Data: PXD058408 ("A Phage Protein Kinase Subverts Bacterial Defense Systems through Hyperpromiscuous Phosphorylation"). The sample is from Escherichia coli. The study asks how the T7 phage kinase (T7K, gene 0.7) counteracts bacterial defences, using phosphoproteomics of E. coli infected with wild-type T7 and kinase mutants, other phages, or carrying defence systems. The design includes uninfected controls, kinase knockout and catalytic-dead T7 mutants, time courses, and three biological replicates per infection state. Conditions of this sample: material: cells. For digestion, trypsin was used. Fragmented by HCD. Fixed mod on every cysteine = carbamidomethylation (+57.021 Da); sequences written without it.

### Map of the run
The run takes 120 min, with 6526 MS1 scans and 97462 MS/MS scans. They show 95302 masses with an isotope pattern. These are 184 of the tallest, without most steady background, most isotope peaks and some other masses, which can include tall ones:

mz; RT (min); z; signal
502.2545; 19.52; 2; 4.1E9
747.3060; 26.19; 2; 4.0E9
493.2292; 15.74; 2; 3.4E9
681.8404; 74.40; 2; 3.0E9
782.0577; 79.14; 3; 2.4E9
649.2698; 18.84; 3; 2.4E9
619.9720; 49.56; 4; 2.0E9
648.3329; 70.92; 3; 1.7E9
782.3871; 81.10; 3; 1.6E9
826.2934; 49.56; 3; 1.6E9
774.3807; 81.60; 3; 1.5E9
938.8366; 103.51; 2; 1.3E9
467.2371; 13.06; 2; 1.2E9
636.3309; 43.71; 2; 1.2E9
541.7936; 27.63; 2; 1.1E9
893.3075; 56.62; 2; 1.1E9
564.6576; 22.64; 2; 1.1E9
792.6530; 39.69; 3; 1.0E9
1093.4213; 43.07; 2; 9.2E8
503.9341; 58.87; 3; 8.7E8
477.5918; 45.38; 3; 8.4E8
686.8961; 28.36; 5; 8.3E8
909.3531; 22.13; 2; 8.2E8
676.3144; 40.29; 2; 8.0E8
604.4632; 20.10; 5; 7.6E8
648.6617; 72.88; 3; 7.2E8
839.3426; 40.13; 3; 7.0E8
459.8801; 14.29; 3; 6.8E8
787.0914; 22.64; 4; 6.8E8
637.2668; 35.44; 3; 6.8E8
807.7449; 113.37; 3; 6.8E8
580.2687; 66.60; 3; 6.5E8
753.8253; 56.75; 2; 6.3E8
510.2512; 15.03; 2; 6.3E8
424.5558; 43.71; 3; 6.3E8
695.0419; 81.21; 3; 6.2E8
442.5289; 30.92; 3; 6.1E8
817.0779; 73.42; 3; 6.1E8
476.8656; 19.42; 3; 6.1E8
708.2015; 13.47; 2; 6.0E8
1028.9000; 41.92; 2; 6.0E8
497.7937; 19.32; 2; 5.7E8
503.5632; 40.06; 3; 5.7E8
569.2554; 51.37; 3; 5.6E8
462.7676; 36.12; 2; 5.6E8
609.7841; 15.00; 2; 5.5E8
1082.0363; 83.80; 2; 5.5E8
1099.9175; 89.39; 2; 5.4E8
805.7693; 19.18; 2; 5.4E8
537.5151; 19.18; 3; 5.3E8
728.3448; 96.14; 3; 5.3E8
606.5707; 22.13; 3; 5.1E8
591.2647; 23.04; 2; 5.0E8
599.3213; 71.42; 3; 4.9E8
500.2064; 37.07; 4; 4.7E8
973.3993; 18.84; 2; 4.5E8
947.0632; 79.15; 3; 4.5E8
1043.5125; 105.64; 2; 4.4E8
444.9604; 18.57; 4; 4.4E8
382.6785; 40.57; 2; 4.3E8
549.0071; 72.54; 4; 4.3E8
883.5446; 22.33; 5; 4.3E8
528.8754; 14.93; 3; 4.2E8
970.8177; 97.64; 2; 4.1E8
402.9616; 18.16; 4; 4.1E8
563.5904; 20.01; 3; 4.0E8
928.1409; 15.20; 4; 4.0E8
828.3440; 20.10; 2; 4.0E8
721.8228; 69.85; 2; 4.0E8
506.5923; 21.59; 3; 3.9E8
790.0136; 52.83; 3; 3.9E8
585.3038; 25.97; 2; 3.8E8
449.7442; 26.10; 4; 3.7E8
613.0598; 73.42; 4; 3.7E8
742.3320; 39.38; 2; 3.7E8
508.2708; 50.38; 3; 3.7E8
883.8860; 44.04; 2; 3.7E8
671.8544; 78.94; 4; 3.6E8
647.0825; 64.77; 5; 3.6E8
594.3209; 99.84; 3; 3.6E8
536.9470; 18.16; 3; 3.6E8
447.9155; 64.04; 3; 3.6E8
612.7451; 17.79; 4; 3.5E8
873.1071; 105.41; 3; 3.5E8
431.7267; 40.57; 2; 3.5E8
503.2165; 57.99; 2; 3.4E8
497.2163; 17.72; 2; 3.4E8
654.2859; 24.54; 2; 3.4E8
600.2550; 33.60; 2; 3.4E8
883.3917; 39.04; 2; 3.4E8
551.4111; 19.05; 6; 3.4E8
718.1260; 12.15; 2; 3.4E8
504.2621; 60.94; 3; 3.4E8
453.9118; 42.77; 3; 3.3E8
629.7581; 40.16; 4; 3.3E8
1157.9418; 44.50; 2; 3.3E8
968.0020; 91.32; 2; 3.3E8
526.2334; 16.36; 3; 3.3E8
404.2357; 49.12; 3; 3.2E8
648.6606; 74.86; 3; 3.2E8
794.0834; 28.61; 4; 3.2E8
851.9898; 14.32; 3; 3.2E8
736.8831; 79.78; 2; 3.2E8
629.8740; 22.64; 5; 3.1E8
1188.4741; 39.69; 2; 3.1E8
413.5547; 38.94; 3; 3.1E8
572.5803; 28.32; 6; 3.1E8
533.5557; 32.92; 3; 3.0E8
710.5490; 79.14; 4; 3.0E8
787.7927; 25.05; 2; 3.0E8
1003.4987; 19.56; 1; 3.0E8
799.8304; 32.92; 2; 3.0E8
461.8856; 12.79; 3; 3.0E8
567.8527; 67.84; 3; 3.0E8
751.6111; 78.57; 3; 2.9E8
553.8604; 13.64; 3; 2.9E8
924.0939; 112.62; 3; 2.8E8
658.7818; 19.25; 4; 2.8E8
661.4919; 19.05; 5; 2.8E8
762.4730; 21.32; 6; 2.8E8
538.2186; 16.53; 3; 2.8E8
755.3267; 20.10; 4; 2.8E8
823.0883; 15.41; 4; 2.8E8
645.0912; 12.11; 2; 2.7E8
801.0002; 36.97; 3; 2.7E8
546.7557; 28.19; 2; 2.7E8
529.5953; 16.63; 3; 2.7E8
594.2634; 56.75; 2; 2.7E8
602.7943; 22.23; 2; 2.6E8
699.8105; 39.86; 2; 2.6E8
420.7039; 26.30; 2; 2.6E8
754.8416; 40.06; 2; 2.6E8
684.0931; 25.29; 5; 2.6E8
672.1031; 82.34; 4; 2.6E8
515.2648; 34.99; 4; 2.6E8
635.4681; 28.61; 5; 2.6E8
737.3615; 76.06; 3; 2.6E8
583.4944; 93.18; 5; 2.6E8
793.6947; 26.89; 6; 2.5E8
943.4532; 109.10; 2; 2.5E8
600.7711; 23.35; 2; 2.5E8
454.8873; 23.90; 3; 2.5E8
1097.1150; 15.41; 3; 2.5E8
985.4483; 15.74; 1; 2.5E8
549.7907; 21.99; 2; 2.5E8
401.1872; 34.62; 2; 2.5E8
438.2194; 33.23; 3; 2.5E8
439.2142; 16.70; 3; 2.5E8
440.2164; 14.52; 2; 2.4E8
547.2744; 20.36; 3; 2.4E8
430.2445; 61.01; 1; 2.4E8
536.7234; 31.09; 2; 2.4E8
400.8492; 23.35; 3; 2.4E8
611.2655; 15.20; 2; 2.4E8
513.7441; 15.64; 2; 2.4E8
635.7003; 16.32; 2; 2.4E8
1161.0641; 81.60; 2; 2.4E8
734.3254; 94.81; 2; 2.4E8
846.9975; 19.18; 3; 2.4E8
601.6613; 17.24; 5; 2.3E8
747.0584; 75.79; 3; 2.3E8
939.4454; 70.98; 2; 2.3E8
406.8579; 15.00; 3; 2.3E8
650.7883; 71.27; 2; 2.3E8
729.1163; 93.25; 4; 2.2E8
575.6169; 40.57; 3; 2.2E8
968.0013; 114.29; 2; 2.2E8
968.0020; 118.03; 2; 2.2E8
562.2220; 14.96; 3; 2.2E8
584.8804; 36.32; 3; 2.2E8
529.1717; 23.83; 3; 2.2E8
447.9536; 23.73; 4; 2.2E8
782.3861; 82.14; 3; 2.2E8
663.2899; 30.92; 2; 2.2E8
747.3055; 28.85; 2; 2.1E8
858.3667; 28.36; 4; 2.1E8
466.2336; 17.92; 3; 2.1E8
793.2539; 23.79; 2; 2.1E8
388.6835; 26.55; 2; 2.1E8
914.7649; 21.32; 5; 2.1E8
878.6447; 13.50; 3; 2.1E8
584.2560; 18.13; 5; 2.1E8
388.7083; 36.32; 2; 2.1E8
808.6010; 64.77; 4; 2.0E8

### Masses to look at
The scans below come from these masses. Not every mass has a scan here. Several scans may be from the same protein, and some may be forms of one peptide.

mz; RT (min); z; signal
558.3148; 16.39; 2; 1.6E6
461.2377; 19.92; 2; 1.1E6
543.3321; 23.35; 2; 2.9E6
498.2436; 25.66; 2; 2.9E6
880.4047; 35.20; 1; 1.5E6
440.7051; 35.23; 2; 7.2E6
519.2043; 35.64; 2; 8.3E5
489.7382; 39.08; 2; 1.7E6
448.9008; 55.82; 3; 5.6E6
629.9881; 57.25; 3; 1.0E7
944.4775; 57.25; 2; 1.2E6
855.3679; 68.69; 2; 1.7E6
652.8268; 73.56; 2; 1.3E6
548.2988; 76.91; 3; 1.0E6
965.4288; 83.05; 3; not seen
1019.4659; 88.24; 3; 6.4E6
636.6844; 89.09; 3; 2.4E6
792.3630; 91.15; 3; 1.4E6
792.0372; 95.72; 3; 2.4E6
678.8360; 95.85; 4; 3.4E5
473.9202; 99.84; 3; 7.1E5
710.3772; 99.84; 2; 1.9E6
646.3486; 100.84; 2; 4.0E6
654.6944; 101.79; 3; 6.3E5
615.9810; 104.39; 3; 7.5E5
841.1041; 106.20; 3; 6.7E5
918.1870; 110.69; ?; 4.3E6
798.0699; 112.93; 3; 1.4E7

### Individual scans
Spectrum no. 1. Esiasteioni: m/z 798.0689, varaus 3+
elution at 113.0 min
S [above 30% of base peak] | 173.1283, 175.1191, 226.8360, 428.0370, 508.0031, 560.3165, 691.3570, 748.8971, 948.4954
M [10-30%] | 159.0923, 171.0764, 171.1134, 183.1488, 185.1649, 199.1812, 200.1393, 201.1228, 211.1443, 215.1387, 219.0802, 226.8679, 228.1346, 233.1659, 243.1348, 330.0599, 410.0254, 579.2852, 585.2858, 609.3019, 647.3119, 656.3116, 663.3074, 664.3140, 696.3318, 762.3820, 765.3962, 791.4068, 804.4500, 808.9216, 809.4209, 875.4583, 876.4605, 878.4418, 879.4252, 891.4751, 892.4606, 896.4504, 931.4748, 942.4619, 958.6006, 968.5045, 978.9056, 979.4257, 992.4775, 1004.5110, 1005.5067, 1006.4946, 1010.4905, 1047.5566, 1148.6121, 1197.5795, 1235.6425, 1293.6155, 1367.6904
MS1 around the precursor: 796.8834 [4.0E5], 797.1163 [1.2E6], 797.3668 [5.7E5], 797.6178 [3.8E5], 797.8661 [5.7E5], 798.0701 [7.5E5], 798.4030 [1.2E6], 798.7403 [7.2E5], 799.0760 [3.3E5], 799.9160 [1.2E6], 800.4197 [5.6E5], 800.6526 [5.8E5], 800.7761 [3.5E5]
Ion assignments: 175.12 is y1 +R; 560.32 is y5; 691.36 is y6 +M; 804.45 is y7 +L; 891.48 is y8 +S; 948.50 is y9 +G; 1047.56 is y10 +V; 1148.61 is y11 +T; 1235.64 is y12 +S; 892.46 is y17^2; 609.30 is b6; 696.33 is b7 +S; 809.42 is b8 +L; 896.45 is b9 +S; 1010.49 is b10 +N; 579.29 is b11^2 +F; 931.47 is y9-NH3; 791.41 is b8-H2O; 878.44 is b9-H2O; 992.48 is b10-H2O; 664.31 is b13-H2O^2
Sequences that fit:
#1 DHGSLVSLSNFSTVGSLMGNLTR | 99%

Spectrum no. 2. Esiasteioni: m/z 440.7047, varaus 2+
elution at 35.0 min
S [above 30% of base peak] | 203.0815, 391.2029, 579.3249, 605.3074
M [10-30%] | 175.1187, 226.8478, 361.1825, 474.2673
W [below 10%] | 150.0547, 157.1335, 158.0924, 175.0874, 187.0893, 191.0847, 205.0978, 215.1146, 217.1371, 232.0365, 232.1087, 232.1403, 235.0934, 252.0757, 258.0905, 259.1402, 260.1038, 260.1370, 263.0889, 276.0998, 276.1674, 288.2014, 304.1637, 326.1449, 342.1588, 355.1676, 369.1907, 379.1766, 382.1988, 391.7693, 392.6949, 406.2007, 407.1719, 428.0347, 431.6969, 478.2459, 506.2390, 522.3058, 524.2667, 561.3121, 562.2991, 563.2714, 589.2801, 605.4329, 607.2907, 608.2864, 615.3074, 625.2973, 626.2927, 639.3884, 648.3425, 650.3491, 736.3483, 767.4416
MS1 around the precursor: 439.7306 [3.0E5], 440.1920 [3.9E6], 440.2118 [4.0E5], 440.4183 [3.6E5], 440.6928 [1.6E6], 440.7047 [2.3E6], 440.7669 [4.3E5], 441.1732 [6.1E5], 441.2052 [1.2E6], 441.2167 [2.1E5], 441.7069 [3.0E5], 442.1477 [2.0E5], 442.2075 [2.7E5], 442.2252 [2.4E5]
Ion assignments: 175.12 is y1 +R; 232.14 is y2 +G; 361.18 is y3 +E; 474.27 is y4 +I; 605.31 is y5 +M; 736.35 is y6 +M; 276.10 is b3 +GSM; 158.09 is y1-NH3; 215.11 is y2-NH3; 258.09 is b3-H2O; 431.70 is parent-H2O^2
Sequences that fit:
#1 GSMMIEGR | 99%

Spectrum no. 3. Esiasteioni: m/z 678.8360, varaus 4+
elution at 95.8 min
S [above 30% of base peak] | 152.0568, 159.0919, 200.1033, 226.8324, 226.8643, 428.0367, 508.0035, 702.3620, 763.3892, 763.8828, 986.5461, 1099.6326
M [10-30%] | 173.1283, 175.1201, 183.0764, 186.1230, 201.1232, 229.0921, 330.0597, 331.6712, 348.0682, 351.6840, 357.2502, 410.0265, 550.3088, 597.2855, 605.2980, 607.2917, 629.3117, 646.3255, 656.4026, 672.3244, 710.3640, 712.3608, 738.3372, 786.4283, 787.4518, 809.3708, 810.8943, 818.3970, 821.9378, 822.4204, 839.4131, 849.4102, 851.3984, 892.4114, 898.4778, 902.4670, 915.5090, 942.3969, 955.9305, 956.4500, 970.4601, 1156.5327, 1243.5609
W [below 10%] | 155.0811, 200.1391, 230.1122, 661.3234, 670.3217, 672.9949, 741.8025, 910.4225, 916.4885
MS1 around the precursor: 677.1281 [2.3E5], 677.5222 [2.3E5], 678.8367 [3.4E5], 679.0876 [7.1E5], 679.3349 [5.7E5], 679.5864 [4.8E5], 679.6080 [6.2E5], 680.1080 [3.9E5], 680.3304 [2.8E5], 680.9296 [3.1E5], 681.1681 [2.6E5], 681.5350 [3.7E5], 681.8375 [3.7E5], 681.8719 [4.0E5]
Ion assignments: 357.25 is y3 +PLK; 656.40 is y6 +NGK; 787.45 is y7 +M; 915.51 is y8 +Q; 986.55 is y9 +A; 1099.63 is y10 +L; 786.43 is y14^2; 821.94 is y15^2 +A; 200.10 is b2 +AQ; 607.29 is b6; 738.34 is b7 +M; 809.37 is b8 +A; 910.42 is b9 +T; 898.48 is y8-NH3; 183.08 is b2-NH3; 892.41 is b9-H2O; 741.80 is b14-H2O^2
Sequences that fit:
#1 AQAAHQMATCAMNNILAQMNGKPLK | 99%
Probably mixed in: ISWMEIYTGEK (2+, m/z 678.83): 201.12 is b2; 597.29 is y5; 839.41 is y7; 970.46 is y8; 1156.53 is y9; 1243.56 is y10

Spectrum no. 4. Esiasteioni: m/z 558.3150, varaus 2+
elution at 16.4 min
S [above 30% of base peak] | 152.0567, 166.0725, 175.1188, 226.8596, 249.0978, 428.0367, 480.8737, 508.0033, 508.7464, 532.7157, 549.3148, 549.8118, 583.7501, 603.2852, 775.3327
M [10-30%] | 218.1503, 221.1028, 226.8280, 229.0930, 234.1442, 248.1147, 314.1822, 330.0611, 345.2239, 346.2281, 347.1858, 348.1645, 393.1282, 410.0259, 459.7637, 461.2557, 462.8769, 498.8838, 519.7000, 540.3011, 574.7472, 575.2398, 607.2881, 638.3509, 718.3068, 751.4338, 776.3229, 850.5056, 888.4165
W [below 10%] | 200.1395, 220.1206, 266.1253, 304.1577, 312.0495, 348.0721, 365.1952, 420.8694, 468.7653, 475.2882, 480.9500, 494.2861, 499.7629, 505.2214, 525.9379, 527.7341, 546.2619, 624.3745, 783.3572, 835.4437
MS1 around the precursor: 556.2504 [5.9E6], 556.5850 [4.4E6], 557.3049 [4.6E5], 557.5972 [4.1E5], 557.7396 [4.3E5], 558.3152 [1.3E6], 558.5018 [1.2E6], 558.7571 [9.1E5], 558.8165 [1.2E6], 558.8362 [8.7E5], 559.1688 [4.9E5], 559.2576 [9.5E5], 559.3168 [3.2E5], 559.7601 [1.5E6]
Ion assignments: 218.15 is y2 +AK; 475.29 is y4 +KE; 638.35 is y5 +Y; 751.43 is y6 +I; 850.51 is y7 +V; 494.29 is y8^2 +H; 266.13 is b2 +QH; 365.20 is b3 +V; 200.14 is y2-H2O; 248.11 is b2-H2O; 249.10 is b2-NH3; 348.16 is b3-NH3; 461.26 is b4-NH3; 549.31 is parent-H2O^2; 549.81 is parent-H2O^2 iso1
Sequences that fit:
#1 QHVIYKEAK | 99%

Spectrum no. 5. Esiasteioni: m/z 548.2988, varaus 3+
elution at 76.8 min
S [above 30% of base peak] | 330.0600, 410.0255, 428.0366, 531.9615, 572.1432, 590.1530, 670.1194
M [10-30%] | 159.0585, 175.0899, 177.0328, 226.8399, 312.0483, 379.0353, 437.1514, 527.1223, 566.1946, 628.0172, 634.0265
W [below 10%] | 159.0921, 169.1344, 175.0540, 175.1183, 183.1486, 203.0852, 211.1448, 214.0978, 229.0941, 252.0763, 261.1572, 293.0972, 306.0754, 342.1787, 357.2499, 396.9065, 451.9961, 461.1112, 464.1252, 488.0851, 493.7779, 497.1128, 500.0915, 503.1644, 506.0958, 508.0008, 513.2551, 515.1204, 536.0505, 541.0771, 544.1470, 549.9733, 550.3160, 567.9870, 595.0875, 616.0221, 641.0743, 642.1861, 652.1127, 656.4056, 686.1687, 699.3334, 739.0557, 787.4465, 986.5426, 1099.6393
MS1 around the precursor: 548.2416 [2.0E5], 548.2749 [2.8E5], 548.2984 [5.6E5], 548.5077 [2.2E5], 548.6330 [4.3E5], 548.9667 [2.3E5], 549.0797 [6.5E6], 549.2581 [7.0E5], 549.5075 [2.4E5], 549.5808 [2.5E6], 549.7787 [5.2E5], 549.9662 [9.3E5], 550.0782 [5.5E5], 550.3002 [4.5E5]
Against scan 3, this peptide measures about 1069.44 Da lighter. The peaks in common include that scan's y3, y6, y7, y9 and y10.
Ion assignments: 357.25 is y3 +PLK; 656.41 is y6 +NGK; 787.45 is y7 +M; 986.54 is y9 +AQ; 493.78 is y9^2; 1099.64 is y10 +L; 550.32 is y10^2; 203.09 is b2 +AM; 175.09 is a2
Sequences that fit:
#1 AMNNILAQMNGKPLK | 55%
#2 other | 45%

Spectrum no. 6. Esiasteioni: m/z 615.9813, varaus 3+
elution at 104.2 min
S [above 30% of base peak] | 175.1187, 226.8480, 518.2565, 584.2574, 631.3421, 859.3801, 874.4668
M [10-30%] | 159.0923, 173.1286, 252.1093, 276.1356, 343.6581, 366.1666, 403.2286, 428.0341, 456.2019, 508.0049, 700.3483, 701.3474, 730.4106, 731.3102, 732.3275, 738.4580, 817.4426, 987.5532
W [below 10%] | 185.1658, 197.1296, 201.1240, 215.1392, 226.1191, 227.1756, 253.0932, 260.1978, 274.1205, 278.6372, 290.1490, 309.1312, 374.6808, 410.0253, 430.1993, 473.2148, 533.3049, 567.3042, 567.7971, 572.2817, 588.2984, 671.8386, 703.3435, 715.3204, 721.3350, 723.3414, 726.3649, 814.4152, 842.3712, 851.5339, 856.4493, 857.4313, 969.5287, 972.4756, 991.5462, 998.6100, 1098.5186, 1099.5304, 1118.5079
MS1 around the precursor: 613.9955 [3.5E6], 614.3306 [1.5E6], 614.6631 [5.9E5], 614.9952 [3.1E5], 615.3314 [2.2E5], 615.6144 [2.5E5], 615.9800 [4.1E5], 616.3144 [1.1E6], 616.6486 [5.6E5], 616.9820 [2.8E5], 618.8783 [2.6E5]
Ion assignments: 175.12 is y1 +R; 290.15 is y2 +D; 403.23 is y3 +I; 518.26 is y4 +D; 631.34 is y5 +I; 730.41 is y6 +V; 817.44 is y7 +S; 874.47 is y8 +G; 987.55 is y9 +L; 252.11 is b2 +NH; 309.13 is b3 +G; 456.20 is b4 +F; 584.26 is b5 +Q; 366.17 is b6^2 +F; 859.38 is b7 +Q; 430.20 is b7^2; 972.48 is b8 +L; 856.45 is y8-H2O; 857.43 is y8-NH3; 969.53 is y9-H2O; 842.37 is b7-NH3; 1098.52 is b10-H2O; 276.14 is FQ internal; 1099.53 is b10-H2O iso1
Sequences that fit:
#1 NHGFQFQLGSVIDIDR | 99%

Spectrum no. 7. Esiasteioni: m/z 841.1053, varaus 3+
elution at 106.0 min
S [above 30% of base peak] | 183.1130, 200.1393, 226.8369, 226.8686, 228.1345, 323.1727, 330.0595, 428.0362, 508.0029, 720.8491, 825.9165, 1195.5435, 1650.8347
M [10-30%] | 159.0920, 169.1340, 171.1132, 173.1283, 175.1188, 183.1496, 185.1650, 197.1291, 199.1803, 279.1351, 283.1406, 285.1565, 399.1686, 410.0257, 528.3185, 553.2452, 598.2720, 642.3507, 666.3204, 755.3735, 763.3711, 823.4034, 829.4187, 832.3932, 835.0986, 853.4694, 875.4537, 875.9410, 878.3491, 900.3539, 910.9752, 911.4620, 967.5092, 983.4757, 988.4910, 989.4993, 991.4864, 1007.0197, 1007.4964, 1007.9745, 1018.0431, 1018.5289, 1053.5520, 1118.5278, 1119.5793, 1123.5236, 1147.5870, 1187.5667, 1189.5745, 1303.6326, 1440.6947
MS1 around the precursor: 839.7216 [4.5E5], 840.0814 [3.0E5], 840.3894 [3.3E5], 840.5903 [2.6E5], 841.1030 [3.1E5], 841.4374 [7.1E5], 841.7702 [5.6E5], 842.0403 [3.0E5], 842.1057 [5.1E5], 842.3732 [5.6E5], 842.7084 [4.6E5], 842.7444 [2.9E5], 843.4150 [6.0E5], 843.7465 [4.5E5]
Ion assignments: 528.32 is y5; 642.35 is y6 +N; 989.50 is y9 +EAF; 1118.53 is y10 +E; 1189.57 is y11 +A; 1303.63 is y12 +N; 1440.69 is y13 +H; 720.85 is y13^2; 1650.83 is y15 +PI; 825.92 is y15^2; 875.45 is y16^2 +V; 910.98 is y17^2 +A; 967.51 is y18^2 +L; 1018.04 is y19^2 +T; 1053.55 is y20^2 +A; 1147.59 is y22^2 +GM; 228.13 is b2 +QV; 285.16 is b3 +G; 399.17 is b4-NH3; 755.37 is b8-NH3; 853.47 is b9-H2O; 988.49 is b19-H2O^2; 200.14 is a2; 835.10 is parent-H2O^3; 283.14 is PNA internal
Sequences that fit:
#1 QVGMATLAVPIHNAEEAFNPNAVK | 99%

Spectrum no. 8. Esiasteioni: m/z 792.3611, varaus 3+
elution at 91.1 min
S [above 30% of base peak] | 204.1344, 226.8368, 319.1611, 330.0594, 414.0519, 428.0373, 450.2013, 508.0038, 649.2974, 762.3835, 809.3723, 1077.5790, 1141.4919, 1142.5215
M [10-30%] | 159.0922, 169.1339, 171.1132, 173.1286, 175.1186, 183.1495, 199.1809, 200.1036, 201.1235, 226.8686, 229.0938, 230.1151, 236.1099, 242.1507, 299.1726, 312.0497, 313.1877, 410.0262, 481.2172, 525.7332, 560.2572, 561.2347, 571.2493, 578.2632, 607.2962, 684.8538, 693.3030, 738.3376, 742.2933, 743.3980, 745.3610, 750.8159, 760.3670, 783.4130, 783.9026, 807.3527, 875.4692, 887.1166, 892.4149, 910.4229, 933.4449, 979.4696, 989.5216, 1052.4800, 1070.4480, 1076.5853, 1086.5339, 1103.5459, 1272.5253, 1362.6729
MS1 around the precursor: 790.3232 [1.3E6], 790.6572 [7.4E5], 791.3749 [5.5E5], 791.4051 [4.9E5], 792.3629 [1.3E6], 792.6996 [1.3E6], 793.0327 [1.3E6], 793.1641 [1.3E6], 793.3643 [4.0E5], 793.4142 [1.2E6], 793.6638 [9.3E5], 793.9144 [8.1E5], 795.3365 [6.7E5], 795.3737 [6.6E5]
Relative to scan 3, this peptide measures about 337.25 Da lighter. Recurring here: that scan's b2, b6, b7, b8 and b9. Moved by the same mass: scan 3's y7 to 450.20 (y4 here), y8 to 578.26 (y5 here), y9 to 649.30 (y6 here), y10 to 762.38 (y7 here).
Ion assignments: 204.13 is y2 +GK; 319.16 is y3 +N(+0.98); 450.20 is y4 +M; 578.26 is y5 +Q; 649.30 is y6 +A; 762.38 is y7 +L; 875.47 is y8 +I; 989.52 is y9 +N; 1103.55 is y10 +N; 200.10 is b2 +AQ; 607.30 is b6; 738.34 is b7 +M; 809.37 is b8 +A; 910.42 is b9 +T; 1070.45 is b10 +C; 1141.49 is b11 +A; 571.25 is b11^2; 1272.53 is b12 +M; 750.82 is b14^2 +NN; 807.35 is b15^2 +I; 561.23 is y5-NH3; 745.36 is y7-NH3; 1086.53 is y10-NH3; 892.41 is b9-H2O; 742.29 is b14-NH3^2; 229.09 is NN internal; 313.19 is LAQ internal
Sequences that fit:
#1 AQAAHQMATCAMNNILAQMN(+0.98)GK | 99%

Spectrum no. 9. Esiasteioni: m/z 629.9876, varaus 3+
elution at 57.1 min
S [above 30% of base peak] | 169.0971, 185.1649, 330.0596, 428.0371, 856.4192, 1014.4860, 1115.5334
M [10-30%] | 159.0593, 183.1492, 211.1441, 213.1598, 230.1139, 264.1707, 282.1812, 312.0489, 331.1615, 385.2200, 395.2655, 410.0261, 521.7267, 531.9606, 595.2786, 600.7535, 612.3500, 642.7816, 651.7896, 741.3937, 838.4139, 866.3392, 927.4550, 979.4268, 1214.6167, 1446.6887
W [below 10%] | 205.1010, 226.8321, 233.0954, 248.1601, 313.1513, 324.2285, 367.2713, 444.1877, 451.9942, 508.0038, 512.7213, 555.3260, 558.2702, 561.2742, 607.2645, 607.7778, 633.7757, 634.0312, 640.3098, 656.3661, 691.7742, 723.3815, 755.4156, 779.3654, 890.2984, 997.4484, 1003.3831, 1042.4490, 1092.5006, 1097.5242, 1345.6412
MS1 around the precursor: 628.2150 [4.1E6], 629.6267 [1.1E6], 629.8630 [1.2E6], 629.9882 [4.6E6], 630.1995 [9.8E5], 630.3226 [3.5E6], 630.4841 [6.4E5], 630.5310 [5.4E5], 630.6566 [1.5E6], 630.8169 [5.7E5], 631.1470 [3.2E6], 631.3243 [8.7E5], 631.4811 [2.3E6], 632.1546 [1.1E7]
Ion assignments: 248.16 is y2 +TK; 385.22 is y3 +H; 555.33 is y5 +GL; 612.35 is y6 +G; 741.39 is y7 +E; 856.42 is y8 +D; 927.46 is y9 +A; 1014.49 is y10 +S; 1115.53 is y11 +T; 558.27 is y11^2; 1214.62 is y12 +V; 1345.64 is y13 +M; 1446.69 is y14 +T; 838.41 is y16^2 +TQ; 213.16 is b2 +VL; 723.38 is y7-H2O; 997.45 is y10-NH3; 1097.52 is y11-H2O; 779.37 is y15-NH3^2; 755.42 is b7-H2O; 185.16 is a2; 313.15 is TQT-H2O internal; 331.16 is TQT internal
Sequences that fit:
#1 VLTQTMVTSADEGGLHTK | 99%

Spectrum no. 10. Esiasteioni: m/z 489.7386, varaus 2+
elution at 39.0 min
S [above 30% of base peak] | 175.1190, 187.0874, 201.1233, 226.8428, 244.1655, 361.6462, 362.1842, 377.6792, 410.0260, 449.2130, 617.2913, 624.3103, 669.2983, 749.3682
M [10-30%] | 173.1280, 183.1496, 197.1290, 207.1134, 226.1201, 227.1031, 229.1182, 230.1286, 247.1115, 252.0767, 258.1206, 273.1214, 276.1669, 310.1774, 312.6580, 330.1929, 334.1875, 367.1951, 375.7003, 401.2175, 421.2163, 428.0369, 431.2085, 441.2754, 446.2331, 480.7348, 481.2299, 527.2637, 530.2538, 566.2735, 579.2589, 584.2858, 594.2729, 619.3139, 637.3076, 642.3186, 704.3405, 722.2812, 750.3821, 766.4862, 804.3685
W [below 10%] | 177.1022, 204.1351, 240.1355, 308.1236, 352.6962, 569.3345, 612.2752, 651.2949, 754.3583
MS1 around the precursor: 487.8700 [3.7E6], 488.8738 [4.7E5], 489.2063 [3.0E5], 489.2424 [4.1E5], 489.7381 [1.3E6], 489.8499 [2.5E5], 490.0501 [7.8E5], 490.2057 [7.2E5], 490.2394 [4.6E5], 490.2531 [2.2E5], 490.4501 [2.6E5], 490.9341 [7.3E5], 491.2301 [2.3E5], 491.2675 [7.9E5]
Ion assignments: 310.18 is y2 +YK; 367.20 is y3 +G; 530.25 is y4 +Y; 617.29 is y5 +S; 754.36 is y6 +H; 377.68 is y6^2; 362.18 is b3 +(-17.03)-QLH; 449.21 is b4 +S; 612.28 is b5 +Y; 669.30 is b6 +G; 207.11 is b2-H2O; 431.21 is b4-H2O; 594.27 is b5-H2O; 651.29 is b6-H2O; 197.13 is a2; 334.19 is a3; 421.22 is a4; 584.29 is a5; 480.73 is parent-H2O^2; 481.23 is parent-NH3^2; 308.12 is SYG internal
Sequences that fit:
#1 (-17.03)-QLHSYGYK | 99%

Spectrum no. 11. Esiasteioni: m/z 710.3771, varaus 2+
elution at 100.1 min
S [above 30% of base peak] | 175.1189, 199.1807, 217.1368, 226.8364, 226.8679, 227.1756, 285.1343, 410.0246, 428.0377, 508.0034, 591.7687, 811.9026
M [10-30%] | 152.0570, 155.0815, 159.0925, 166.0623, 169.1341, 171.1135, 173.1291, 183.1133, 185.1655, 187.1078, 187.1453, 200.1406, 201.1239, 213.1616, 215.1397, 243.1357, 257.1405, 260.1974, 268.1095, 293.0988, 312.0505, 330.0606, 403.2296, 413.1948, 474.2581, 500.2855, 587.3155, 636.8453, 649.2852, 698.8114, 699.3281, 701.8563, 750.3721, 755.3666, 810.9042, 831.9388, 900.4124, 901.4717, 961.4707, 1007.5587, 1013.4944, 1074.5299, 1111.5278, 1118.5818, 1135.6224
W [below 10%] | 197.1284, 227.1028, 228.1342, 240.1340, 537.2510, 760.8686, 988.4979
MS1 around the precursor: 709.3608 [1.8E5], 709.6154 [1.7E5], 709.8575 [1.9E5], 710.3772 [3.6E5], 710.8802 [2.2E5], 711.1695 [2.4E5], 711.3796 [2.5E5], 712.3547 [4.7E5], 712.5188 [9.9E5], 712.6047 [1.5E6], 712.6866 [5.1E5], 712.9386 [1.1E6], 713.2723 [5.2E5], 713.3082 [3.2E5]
Ion assignments: 260.20 is y2 +LK; 1007.56 is y8; 1135.62 is y9 +Q; 636.85 is y10^2 +H; 285.13 is b2 +FH; 413.19 is b3 +Q; 900.41 is b7; 1013.49 is b8 +L; 1118.58 is y9-NH3; 257.14 is a2; 701.86 is parent-NH3^2
Sequences that fit:
#1 FHQEMLNLFLK | 99%

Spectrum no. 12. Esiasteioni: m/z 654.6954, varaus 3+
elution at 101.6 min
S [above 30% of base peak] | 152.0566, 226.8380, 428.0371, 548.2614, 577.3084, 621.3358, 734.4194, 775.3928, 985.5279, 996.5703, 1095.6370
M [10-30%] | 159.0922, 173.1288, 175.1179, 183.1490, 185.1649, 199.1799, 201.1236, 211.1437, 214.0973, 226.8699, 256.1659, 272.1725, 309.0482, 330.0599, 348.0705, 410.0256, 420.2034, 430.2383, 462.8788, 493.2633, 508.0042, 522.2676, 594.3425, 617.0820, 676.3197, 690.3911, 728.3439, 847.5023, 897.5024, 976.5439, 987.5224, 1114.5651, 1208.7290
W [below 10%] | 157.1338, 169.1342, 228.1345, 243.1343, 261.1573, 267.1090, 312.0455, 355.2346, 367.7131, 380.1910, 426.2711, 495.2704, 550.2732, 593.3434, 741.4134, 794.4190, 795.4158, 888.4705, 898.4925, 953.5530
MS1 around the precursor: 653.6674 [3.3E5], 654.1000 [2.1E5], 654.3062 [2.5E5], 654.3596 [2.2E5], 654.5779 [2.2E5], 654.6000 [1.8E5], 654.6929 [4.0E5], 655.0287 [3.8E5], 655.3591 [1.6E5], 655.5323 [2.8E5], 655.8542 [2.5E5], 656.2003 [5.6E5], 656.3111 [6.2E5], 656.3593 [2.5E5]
Ion assignments: 175.12 is y1 +R; 420.20 is y4 +GGM; 548.26 is y6 +GA; 676.32 is y7 +Q; 775.39 is y8 +V; 888.47 is y9 +I; 985.53 is y10 +P; 493.26 is y10^2; 1114.57 is y11 +E; 267.11 is b2 +HE; 380.19 is b3 +I; 522.27 is b5 +AA; 621.34 is b6 +V; 734.42 is b7 +I; 367.71 is b7^2; 847.50 is b8 +I; 976.54 is b9 +E; 593.34 is a6; 256.17 is IAA internal; 355.23 is IAAV internal; 594.34 is a6 iso1
Sequences that fit:
#1 HEIAAVIIEPIVQGAGGMR at M+1 | 99%

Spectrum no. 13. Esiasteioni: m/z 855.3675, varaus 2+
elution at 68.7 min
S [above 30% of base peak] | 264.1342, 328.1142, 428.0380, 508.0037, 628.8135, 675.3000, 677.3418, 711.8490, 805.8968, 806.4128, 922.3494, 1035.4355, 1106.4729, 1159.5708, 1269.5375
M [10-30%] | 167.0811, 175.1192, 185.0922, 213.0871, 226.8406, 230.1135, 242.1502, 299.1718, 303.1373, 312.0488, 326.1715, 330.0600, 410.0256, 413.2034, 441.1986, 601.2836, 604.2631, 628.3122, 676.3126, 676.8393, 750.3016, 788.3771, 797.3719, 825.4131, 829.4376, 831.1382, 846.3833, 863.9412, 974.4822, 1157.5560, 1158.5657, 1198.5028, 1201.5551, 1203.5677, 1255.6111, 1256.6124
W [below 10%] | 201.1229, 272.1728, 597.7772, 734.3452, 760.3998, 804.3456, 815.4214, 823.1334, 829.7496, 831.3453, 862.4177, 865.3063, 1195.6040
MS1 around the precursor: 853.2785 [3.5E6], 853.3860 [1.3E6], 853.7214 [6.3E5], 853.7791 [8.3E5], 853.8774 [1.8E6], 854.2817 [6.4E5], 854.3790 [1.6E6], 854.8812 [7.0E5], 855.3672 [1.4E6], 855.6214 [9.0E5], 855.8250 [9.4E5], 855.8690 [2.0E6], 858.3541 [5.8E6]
Ion assignments: 175.12 is y1 +R; 272.17 is y2 +P; 750.30 is y6; 922.35 is y8 +GD; 1035.44 is y9 +I; 1106.47 is y10 +A; 1269.54 is y11 +Y; 213.09 is b2 +DP; 328.11 is b3 +D; 441.20 is b4 +I; 604.26 is b5 +Y; 675.30 is b6 +A; 788.38 is b7 +I; 185.09 is a2; 413.20 is a4; 242.15 is AIG internal; 326.17 is PDI internal
Sequences that fit:
#1 DPDIYAIGDCASCPR | 99%

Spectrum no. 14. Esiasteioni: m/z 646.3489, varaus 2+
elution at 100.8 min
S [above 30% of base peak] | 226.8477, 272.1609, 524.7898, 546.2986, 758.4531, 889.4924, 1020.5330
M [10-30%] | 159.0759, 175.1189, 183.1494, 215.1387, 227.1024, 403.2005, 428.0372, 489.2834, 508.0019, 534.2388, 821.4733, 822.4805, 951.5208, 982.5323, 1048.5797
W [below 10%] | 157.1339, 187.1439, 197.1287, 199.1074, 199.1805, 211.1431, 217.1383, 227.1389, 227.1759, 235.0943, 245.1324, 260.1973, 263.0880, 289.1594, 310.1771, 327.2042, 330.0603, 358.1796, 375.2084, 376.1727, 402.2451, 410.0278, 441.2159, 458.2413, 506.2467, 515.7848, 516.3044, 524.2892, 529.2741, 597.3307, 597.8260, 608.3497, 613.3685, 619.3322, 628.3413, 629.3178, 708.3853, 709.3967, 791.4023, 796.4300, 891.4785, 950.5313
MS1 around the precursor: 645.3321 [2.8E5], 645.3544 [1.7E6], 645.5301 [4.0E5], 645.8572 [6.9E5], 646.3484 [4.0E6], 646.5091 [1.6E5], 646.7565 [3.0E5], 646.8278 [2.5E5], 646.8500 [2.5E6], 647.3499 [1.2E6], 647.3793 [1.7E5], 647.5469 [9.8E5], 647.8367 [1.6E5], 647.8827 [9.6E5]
Ion assignments: 175.12 is y1 +R; 289.16 is y2 +N; 402.25 is y3 +I; 489.28 is y4 +S; 546.30 is y5 +G; 758.45 is y7 +LV; 889.49 is y8 +M; 1020.53 is y9 +M; 159.08 is b2 +TG; 272.16 is b3 +L; 403.20 is b4 +M; 534.24 is b5 +M; 529.27 is y5-NH3; 628.34 is y6-NH3; 629.32 is b6-H2O; 375.21 is a4; 506.25 is a5; 217.14 is LM-CO internal; 235.09 is MM-CO internal; 245.13 is LM internal; 263.09 is MM internal; 376.17 is LMM internal
Sequences that fit:
#1 TGLMMLVGSINR | 99%

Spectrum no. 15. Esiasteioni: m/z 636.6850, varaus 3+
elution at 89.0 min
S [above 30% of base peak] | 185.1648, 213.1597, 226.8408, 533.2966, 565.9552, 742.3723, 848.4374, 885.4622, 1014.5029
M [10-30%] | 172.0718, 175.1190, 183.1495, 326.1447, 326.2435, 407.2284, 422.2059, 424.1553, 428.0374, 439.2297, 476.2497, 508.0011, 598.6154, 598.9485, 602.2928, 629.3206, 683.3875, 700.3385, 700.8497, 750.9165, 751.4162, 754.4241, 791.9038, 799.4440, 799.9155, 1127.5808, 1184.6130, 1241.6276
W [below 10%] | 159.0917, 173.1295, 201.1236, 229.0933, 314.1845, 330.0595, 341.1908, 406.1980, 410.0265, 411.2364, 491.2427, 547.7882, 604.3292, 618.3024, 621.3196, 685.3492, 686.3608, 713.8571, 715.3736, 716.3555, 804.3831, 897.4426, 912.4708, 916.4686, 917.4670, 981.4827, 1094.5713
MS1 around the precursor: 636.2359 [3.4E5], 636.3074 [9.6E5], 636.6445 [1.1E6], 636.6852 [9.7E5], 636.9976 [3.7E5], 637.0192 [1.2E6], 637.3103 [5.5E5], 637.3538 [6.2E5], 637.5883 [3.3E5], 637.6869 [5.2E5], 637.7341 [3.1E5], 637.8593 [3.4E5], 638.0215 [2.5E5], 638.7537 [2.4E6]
Ion assignments: 341.19 is y3 +GHK; 683.39 is y6 +TQL; 754.42 is y7 +A; 885.46 is y8 +M; 1014.50 is y9 +E; 1127.58 is y10 +L; 1184.61 is y11 +G; 1241.63 is y12 +G; 621.32 is y12^2; 685.35 is y14^2 +GA; 713.86 is y15^2 +G; 742.37 is y16^2 +G; 791.90 is y17^2 +V; 848.44 is y18^2 +I; 213.16 is b2 +IV; 326.24 is b3 +I; 185.16 is a2; 172.07 is GGG internal
Sequences that fit:
#1 IVIVGGGAGGLEMATQLGHK | 99%

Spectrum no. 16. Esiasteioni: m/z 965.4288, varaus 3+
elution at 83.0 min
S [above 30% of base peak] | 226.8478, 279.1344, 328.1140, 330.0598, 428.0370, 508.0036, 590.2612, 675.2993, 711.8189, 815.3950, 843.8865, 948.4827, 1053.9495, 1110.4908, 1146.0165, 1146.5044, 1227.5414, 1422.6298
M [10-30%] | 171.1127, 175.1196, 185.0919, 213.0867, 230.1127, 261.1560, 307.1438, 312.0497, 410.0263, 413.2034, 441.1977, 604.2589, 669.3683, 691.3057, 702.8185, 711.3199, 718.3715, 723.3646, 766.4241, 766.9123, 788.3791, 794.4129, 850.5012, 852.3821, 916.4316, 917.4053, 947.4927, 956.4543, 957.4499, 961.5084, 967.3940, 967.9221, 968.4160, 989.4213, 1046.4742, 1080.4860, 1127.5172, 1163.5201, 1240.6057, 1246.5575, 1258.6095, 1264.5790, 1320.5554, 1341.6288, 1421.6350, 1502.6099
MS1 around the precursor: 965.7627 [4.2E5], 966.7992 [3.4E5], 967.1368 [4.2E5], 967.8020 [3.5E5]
Ion assignments: -
Sequences that fit: unidentified

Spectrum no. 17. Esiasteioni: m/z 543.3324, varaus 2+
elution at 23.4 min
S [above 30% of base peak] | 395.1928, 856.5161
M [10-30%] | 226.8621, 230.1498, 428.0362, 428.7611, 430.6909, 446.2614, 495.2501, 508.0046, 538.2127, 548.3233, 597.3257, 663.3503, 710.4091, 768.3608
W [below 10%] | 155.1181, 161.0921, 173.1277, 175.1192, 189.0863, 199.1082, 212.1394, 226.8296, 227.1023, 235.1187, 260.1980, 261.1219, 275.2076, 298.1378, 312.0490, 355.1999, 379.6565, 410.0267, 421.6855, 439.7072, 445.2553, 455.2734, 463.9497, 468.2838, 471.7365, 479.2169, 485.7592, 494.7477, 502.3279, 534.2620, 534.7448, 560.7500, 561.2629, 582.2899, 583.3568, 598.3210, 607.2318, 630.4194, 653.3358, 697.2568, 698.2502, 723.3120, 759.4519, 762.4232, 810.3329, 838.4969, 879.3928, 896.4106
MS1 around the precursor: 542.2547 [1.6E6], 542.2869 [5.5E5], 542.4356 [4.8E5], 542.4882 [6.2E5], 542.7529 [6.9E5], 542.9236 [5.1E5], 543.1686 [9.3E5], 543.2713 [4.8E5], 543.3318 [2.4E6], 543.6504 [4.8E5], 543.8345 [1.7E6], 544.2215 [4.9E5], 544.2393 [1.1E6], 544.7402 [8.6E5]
Ion assignments: 260.20 is y2 +LK; 502.33 is y4 +LE; 630.42 is y5 +K; 759.45 is y6 +E; 856.52 is y7 +P; 428.76 is y7^2; 230.15 is b2 +TK; 838.50 is y7-H2O; 212.14 is b2-H2O; 355.20 is KPE internal; 468.28 is PEKL internal; 597.33 is PEKLE internal; 710.41 is PEKLEL internal
Sequences that fit:
#1 TKPEKLELK | 99%

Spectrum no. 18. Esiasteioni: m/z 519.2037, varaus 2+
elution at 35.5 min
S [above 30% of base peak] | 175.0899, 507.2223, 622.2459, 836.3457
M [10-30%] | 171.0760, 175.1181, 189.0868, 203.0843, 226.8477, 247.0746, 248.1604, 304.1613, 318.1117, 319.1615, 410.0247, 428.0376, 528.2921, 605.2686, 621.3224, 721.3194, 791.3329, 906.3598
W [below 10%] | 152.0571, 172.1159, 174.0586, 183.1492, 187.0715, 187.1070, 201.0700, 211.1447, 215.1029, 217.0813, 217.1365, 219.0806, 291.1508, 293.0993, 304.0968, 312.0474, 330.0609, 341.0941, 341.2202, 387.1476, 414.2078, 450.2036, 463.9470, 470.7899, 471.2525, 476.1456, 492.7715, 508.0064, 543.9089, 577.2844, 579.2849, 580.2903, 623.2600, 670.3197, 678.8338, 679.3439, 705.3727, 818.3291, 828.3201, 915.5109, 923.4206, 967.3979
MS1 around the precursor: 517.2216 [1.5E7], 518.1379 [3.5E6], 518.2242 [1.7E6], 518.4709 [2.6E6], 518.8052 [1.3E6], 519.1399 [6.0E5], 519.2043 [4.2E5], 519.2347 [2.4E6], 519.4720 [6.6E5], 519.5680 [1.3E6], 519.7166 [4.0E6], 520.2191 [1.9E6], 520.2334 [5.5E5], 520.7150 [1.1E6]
Ion assignments: 175.12 is y1 +R; 304.16 is y2 +E; 605.27 is y4 +WD; 791.33 is y6 +GE; 906.36 is y7 +D; 247.07 is b2 +MD; 304.10 is b3 +G; 219.08 is a2
Sequences that fit:
#1 MDGEWDER | 99%

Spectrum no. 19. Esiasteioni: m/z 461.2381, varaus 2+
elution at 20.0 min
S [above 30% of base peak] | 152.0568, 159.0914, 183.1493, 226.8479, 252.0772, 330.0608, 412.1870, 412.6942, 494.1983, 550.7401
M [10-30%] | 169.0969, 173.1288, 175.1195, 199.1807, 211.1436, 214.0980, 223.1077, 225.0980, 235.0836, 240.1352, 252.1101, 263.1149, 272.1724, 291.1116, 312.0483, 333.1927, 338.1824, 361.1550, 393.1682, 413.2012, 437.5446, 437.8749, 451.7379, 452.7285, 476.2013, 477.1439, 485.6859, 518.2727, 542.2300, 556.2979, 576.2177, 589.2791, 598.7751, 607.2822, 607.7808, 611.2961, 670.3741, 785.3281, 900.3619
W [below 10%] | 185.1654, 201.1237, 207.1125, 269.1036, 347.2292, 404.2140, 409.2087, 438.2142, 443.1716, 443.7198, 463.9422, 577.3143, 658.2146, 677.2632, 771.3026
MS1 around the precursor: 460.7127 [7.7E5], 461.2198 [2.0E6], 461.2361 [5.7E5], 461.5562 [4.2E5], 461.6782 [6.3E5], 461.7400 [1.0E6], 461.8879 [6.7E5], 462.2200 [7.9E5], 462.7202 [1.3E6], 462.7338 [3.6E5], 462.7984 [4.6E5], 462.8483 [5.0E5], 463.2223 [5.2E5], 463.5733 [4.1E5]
Ion assignments: 333.19 is y2 +WK; 670.37 is y5 +SHL; 404.21 is y6^2 +H; 252.11 is b2 +NH; 476.20 is b4 +SH; 589.28 is b5 +L; 235.08 is b2-NH3; 452.73 is parent-NH3^2; 159.09 is immonium W
Sequences that fit:
#1 NHSHLWK | 40%
#2 other | 60%

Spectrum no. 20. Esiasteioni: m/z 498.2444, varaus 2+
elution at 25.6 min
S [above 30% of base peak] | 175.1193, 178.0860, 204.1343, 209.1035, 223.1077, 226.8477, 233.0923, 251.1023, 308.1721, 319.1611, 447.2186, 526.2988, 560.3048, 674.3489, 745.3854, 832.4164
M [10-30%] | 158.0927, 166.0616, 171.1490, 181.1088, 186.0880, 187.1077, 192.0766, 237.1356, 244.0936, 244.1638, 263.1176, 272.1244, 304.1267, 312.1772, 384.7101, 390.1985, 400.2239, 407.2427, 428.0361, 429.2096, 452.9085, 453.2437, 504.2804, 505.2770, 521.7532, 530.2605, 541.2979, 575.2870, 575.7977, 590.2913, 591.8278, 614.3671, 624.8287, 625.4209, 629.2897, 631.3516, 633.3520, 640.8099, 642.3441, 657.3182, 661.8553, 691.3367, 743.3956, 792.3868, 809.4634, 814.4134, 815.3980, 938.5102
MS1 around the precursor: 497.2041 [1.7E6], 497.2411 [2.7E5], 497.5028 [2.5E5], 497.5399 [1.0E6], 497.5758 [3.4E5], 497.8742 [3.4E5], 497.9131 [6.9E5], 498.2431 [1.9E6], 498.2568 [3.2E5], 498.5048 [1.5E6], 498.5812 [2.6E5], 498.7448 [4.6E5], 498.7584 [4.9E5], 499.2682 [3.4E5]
Ion assignments: 204.13 is y2 +GK; 319.16 is y3 +N(+0.98); 390.20 is y4 +A; 447.22 is y5 +G; 560.30 is y6 +L; 674.35 is y7 +N; 745.39 is y8 +A; 832.42 is y9 +S; 251.10 is b2 +YS; 187.11 is y2-NH3; 657.32 is y7-NH3; 814.41 is y9-H2O; 233.09 is b2-H2O; 304.13 is b3-H2O; 223.11 is a2; 158.09 is AN-CO internal; 186.09 is AN internal; 244.09 is GAN(+0.98) internal
Sequences that fit:
#1 YSANLGAN(+0.98)GK | 99%

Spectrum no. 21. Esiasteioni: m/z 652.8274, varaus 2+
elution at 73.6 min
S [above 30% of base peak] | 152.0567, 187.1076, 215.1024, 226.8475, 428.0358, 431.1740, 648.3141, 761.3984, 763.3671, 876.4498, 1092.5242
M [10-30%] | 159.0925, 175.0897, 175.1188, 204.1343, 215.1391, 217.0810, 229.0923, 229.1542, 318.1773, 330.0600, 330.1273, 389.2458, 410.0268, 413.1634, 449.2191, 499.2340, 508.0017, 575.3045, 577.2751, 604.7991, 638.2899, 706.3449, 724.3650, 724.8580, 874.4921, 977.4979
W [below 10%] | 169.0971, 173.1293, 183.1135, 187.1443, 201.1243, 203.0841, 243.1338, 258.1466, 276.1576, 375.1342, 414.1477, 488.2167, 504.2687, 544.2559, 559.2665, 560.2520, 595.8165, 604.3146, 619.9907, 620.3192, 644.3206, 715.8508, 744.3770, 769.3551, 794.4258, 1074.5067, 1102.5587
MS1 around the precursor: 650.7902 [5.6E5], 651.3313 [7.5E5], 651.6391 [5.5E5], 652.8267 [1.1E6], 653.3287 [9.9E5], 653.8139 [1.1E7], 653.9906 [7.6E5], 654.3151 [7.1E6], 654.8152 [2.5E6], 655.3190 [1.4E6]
Ion assignments: 204.13 is y2 +GK; 318.18 is y3 +N; 449.22 is y4 +M; 577.28 is y5 +Q; 648.31 is y6 +A; 761.40 is y7 +L; 874.49 is y8 +I; 1102.56 is y10 +NN; 203.08 is b2 +AM; 431.17 is b4 +NN; 544.26 is b5 +I; 187.11 is y2-NH3; 560.25 is y5-NH3; 744.38 is y7-NH3; 413.16 is b4-H2O; 414.15 is b4-NH3; 175.09 is a2; 644.32 is parent-NH3^2
Sequences that fit:
#1 AMNNILAQMNGK | 99%

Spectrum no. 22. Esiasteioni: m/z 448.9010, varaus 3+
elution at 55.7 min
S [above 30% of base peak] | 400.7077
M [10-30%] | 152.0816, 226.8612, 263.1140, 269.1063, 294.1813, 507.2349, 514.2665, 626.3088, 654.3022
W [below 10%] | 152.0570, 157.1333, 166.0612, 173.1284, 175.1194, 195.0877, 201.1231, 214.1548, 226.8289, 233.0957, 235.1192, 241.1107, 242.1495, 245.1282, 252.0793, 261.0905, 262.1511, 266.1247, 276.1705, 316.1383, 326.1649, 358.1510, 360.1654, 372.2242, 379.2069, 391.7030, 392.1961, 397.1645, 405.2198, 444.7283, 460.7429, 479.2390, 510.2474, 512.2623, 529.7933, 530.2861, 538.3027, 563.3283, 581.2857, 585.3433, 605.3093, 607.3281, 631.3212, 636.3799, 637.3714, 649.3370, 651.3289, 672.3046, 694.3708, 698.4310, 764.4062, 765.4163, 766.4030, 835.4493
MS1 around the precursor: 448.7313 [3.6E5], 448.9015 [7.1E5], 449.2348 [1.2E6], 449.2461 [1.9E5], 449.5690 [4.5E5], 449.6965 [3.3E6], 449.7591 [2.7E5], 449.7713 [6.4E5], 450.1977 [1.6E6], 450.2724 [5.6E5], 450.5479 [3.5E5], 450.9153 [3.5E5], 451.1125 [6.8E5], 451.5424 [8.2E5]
Ion assignments: 294.18 is y2 +FK; 514.27 is y4 +GY; 651.33 is y5 +H; 326.16 is y5^2; 764.41 is y6 +L; 835.45 is y7 +A; 607.33 is y10^2 +HQI; 405.22 is y10^3; 269.11 is b2 +MH; 397.16 is b3 +Q; 510.25 is b4 +I; 581.29 is b5 +A; 694.37 is b6 +L; 444.73 is b8^2 +HG; 276.17 is y2-H2O; 530.29 is y9-NH3^2; 241.11 is a2
Sequences that fit:
#1 MHQIALHGYFK | 99%

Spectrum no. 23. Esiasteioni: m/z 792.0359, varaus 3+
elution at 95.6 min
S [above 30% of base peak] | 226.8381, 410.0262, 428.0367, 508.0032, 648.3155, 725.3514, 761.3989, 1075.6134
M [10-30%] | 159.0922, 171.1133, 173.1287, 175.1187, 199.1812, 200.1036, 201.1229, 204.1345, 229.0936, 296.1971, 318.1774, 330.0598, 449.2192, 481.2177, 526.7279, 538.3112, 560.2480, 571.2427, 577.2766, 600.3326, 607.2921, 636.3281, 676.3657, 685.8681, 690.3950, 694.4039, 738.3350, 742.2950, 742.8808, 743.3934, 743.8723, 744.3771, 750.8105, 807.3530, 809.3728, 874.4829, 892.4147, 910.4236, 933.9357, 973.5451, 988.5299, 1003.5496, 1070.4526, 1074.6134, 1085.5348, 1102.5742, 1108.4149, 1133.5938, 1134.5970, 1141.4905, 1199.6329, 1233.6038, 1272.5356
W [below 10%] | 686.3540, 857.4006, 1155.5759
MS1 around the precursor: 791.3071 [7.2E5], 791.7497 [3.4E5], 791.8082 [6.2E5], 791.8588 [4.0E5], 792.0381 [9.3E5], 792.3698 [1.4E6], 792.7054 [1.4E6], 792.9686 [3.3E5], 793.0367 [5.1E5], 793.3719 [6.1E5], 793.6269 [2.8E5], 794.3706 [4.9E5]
Relative to scan 8, the neutral mass is about 0.98 Da lighter. The peaks in common include that scan's b9, b10, b11, b11^2, b12, b14^2, b15^2 and y2. Shifted by that mass: that scan's y3 to 318.18, y4 to 449.22, y5 to 577.28, y6 to 648.32, y7 to 761.40.
Ion assignments: 204.13 is y2 +GK; 318.18 is y3 +N; 449.22 is y4 +M; 577.28 is y5 +Q; 648.32 is y6 +A; 761.40 is y7 +L; 874.48 is y8 +I; 988.53 is y9 +N; 1102.57 is y10 +N; 1233.60 is y11 +M; 200.10 is b2 +AQ; 607.29 is b6; 738.34 is b7 +M; 809.37 is b8 +A; 910.42 is b9 +T; 1070.45 is b10 +C; 1141.49 is b11 +A; 571.24 is b11^2; 1272.54 is b12 +M; 750.81 is b14^2 +NN; 807.35 is b15^2 +I; 560.25 is y5-NH3; 744.38 is y7-NH3; 1085.53 is y10-NH3; 892.41 is b9-H2O; 526.73 is b10-H2O^2; 742.30 is b14-NH3^2; 229.09 is NN internal
Sequences that fit:
#1 AQAAHQMATCAMNNILAQMNGK | 99%

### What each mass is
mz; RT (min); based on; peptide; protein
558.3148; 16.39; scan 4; QHVIYKEAK; rpmG
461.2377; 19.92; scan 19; NHSHLWK (only a guess); ndh, if the peptide is right
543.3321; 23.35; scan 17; TKPEKLELK; rpmG
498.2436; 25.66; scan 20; YSANLGAN(+0.98)GK; ndh
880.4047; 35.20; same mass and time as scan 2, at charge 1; GSMMIEGR; ndh
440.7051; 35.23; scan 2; GSMMIEGR; ndh
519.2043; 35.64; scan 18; MDGEWDER; bioA
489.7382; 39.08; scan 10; (-17.03)-QLHSYGYK; ndh
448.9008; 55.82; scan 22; MHQIALHGYFK; ndh
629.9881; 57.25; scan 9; VLTQTMVTSADEGGLHTK; ndh
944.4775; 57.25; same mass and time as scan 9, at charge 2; VLTQTMVTSADEGGLHTK; ndh
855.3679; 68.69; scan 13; DPDIYAIGDCASCPR; ndh
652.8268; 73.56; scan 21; AMNNILAQMNGK; ndh
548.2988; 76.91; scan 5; AMNNILAQMNGKPLK (uncertain); ndh, if the peptide is right
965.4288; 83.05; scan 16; no label; -
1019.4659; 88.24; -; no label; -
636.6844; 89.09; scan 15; IVIVGGGAGGLEMATQLGHK; ndh
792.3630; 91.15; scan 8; AQAAHQMATCAMNNILAQMN(+0.98)GK; ndh
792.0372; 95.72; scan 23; AQAAHQMATCAMNNILAQMNGK; ndh
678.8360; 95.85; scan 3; AQAAHQMATCAMNNILAQMNGKPLK; ndh
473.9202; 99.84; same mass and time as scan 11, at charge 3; FHQEMLNLFLK; ndh
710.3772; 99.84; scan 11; FHQEMLNLFLK; ndh
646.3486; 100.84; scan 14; TGLMMLVGSINR; ndh
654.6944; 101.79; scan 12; HEIAAVIIEPIVQGAGGMR at M+1; bioA
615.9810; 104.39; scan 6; NHGFQFQLGSVIDIDR; ndh
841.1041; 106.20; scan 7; QVGMATLAVPIHNAEEAFNPNAVK; kdsB
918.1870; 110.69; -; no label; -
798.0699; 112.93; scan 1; DHGSLVSLSNFSTVGSLMGNLTR; ndh

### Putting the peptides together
- Scans 1, 2, 3, 6, 8, 9, 10, 11, 13, 14, 15, 20, 21, 22 and 23: 14 peptides of Type II NADH:quinone oxidoreductase (ndh, P00393). These scans cover residues 8-27, 74-89, 150-170, 195-202, 243-260, 307-321, 331-355, 361-391 and 403-425 of its 434 residues. Scans 5 and 19 may belong here too.
- Scans 4 and 17: 2 peptides of Large ribosomal subunit protein bL33 (rpmG, P0A7P1). These scans cover residues 29-37 and 45-53 of its 55 residues.
- Scans 12 and 18: 2 peptides of Adenosylmethionine-8-amino-7-oxononanoate aminotransferase (bioA, P12995). These scans cover residues 182-189 and 203-221 of its 429 residues.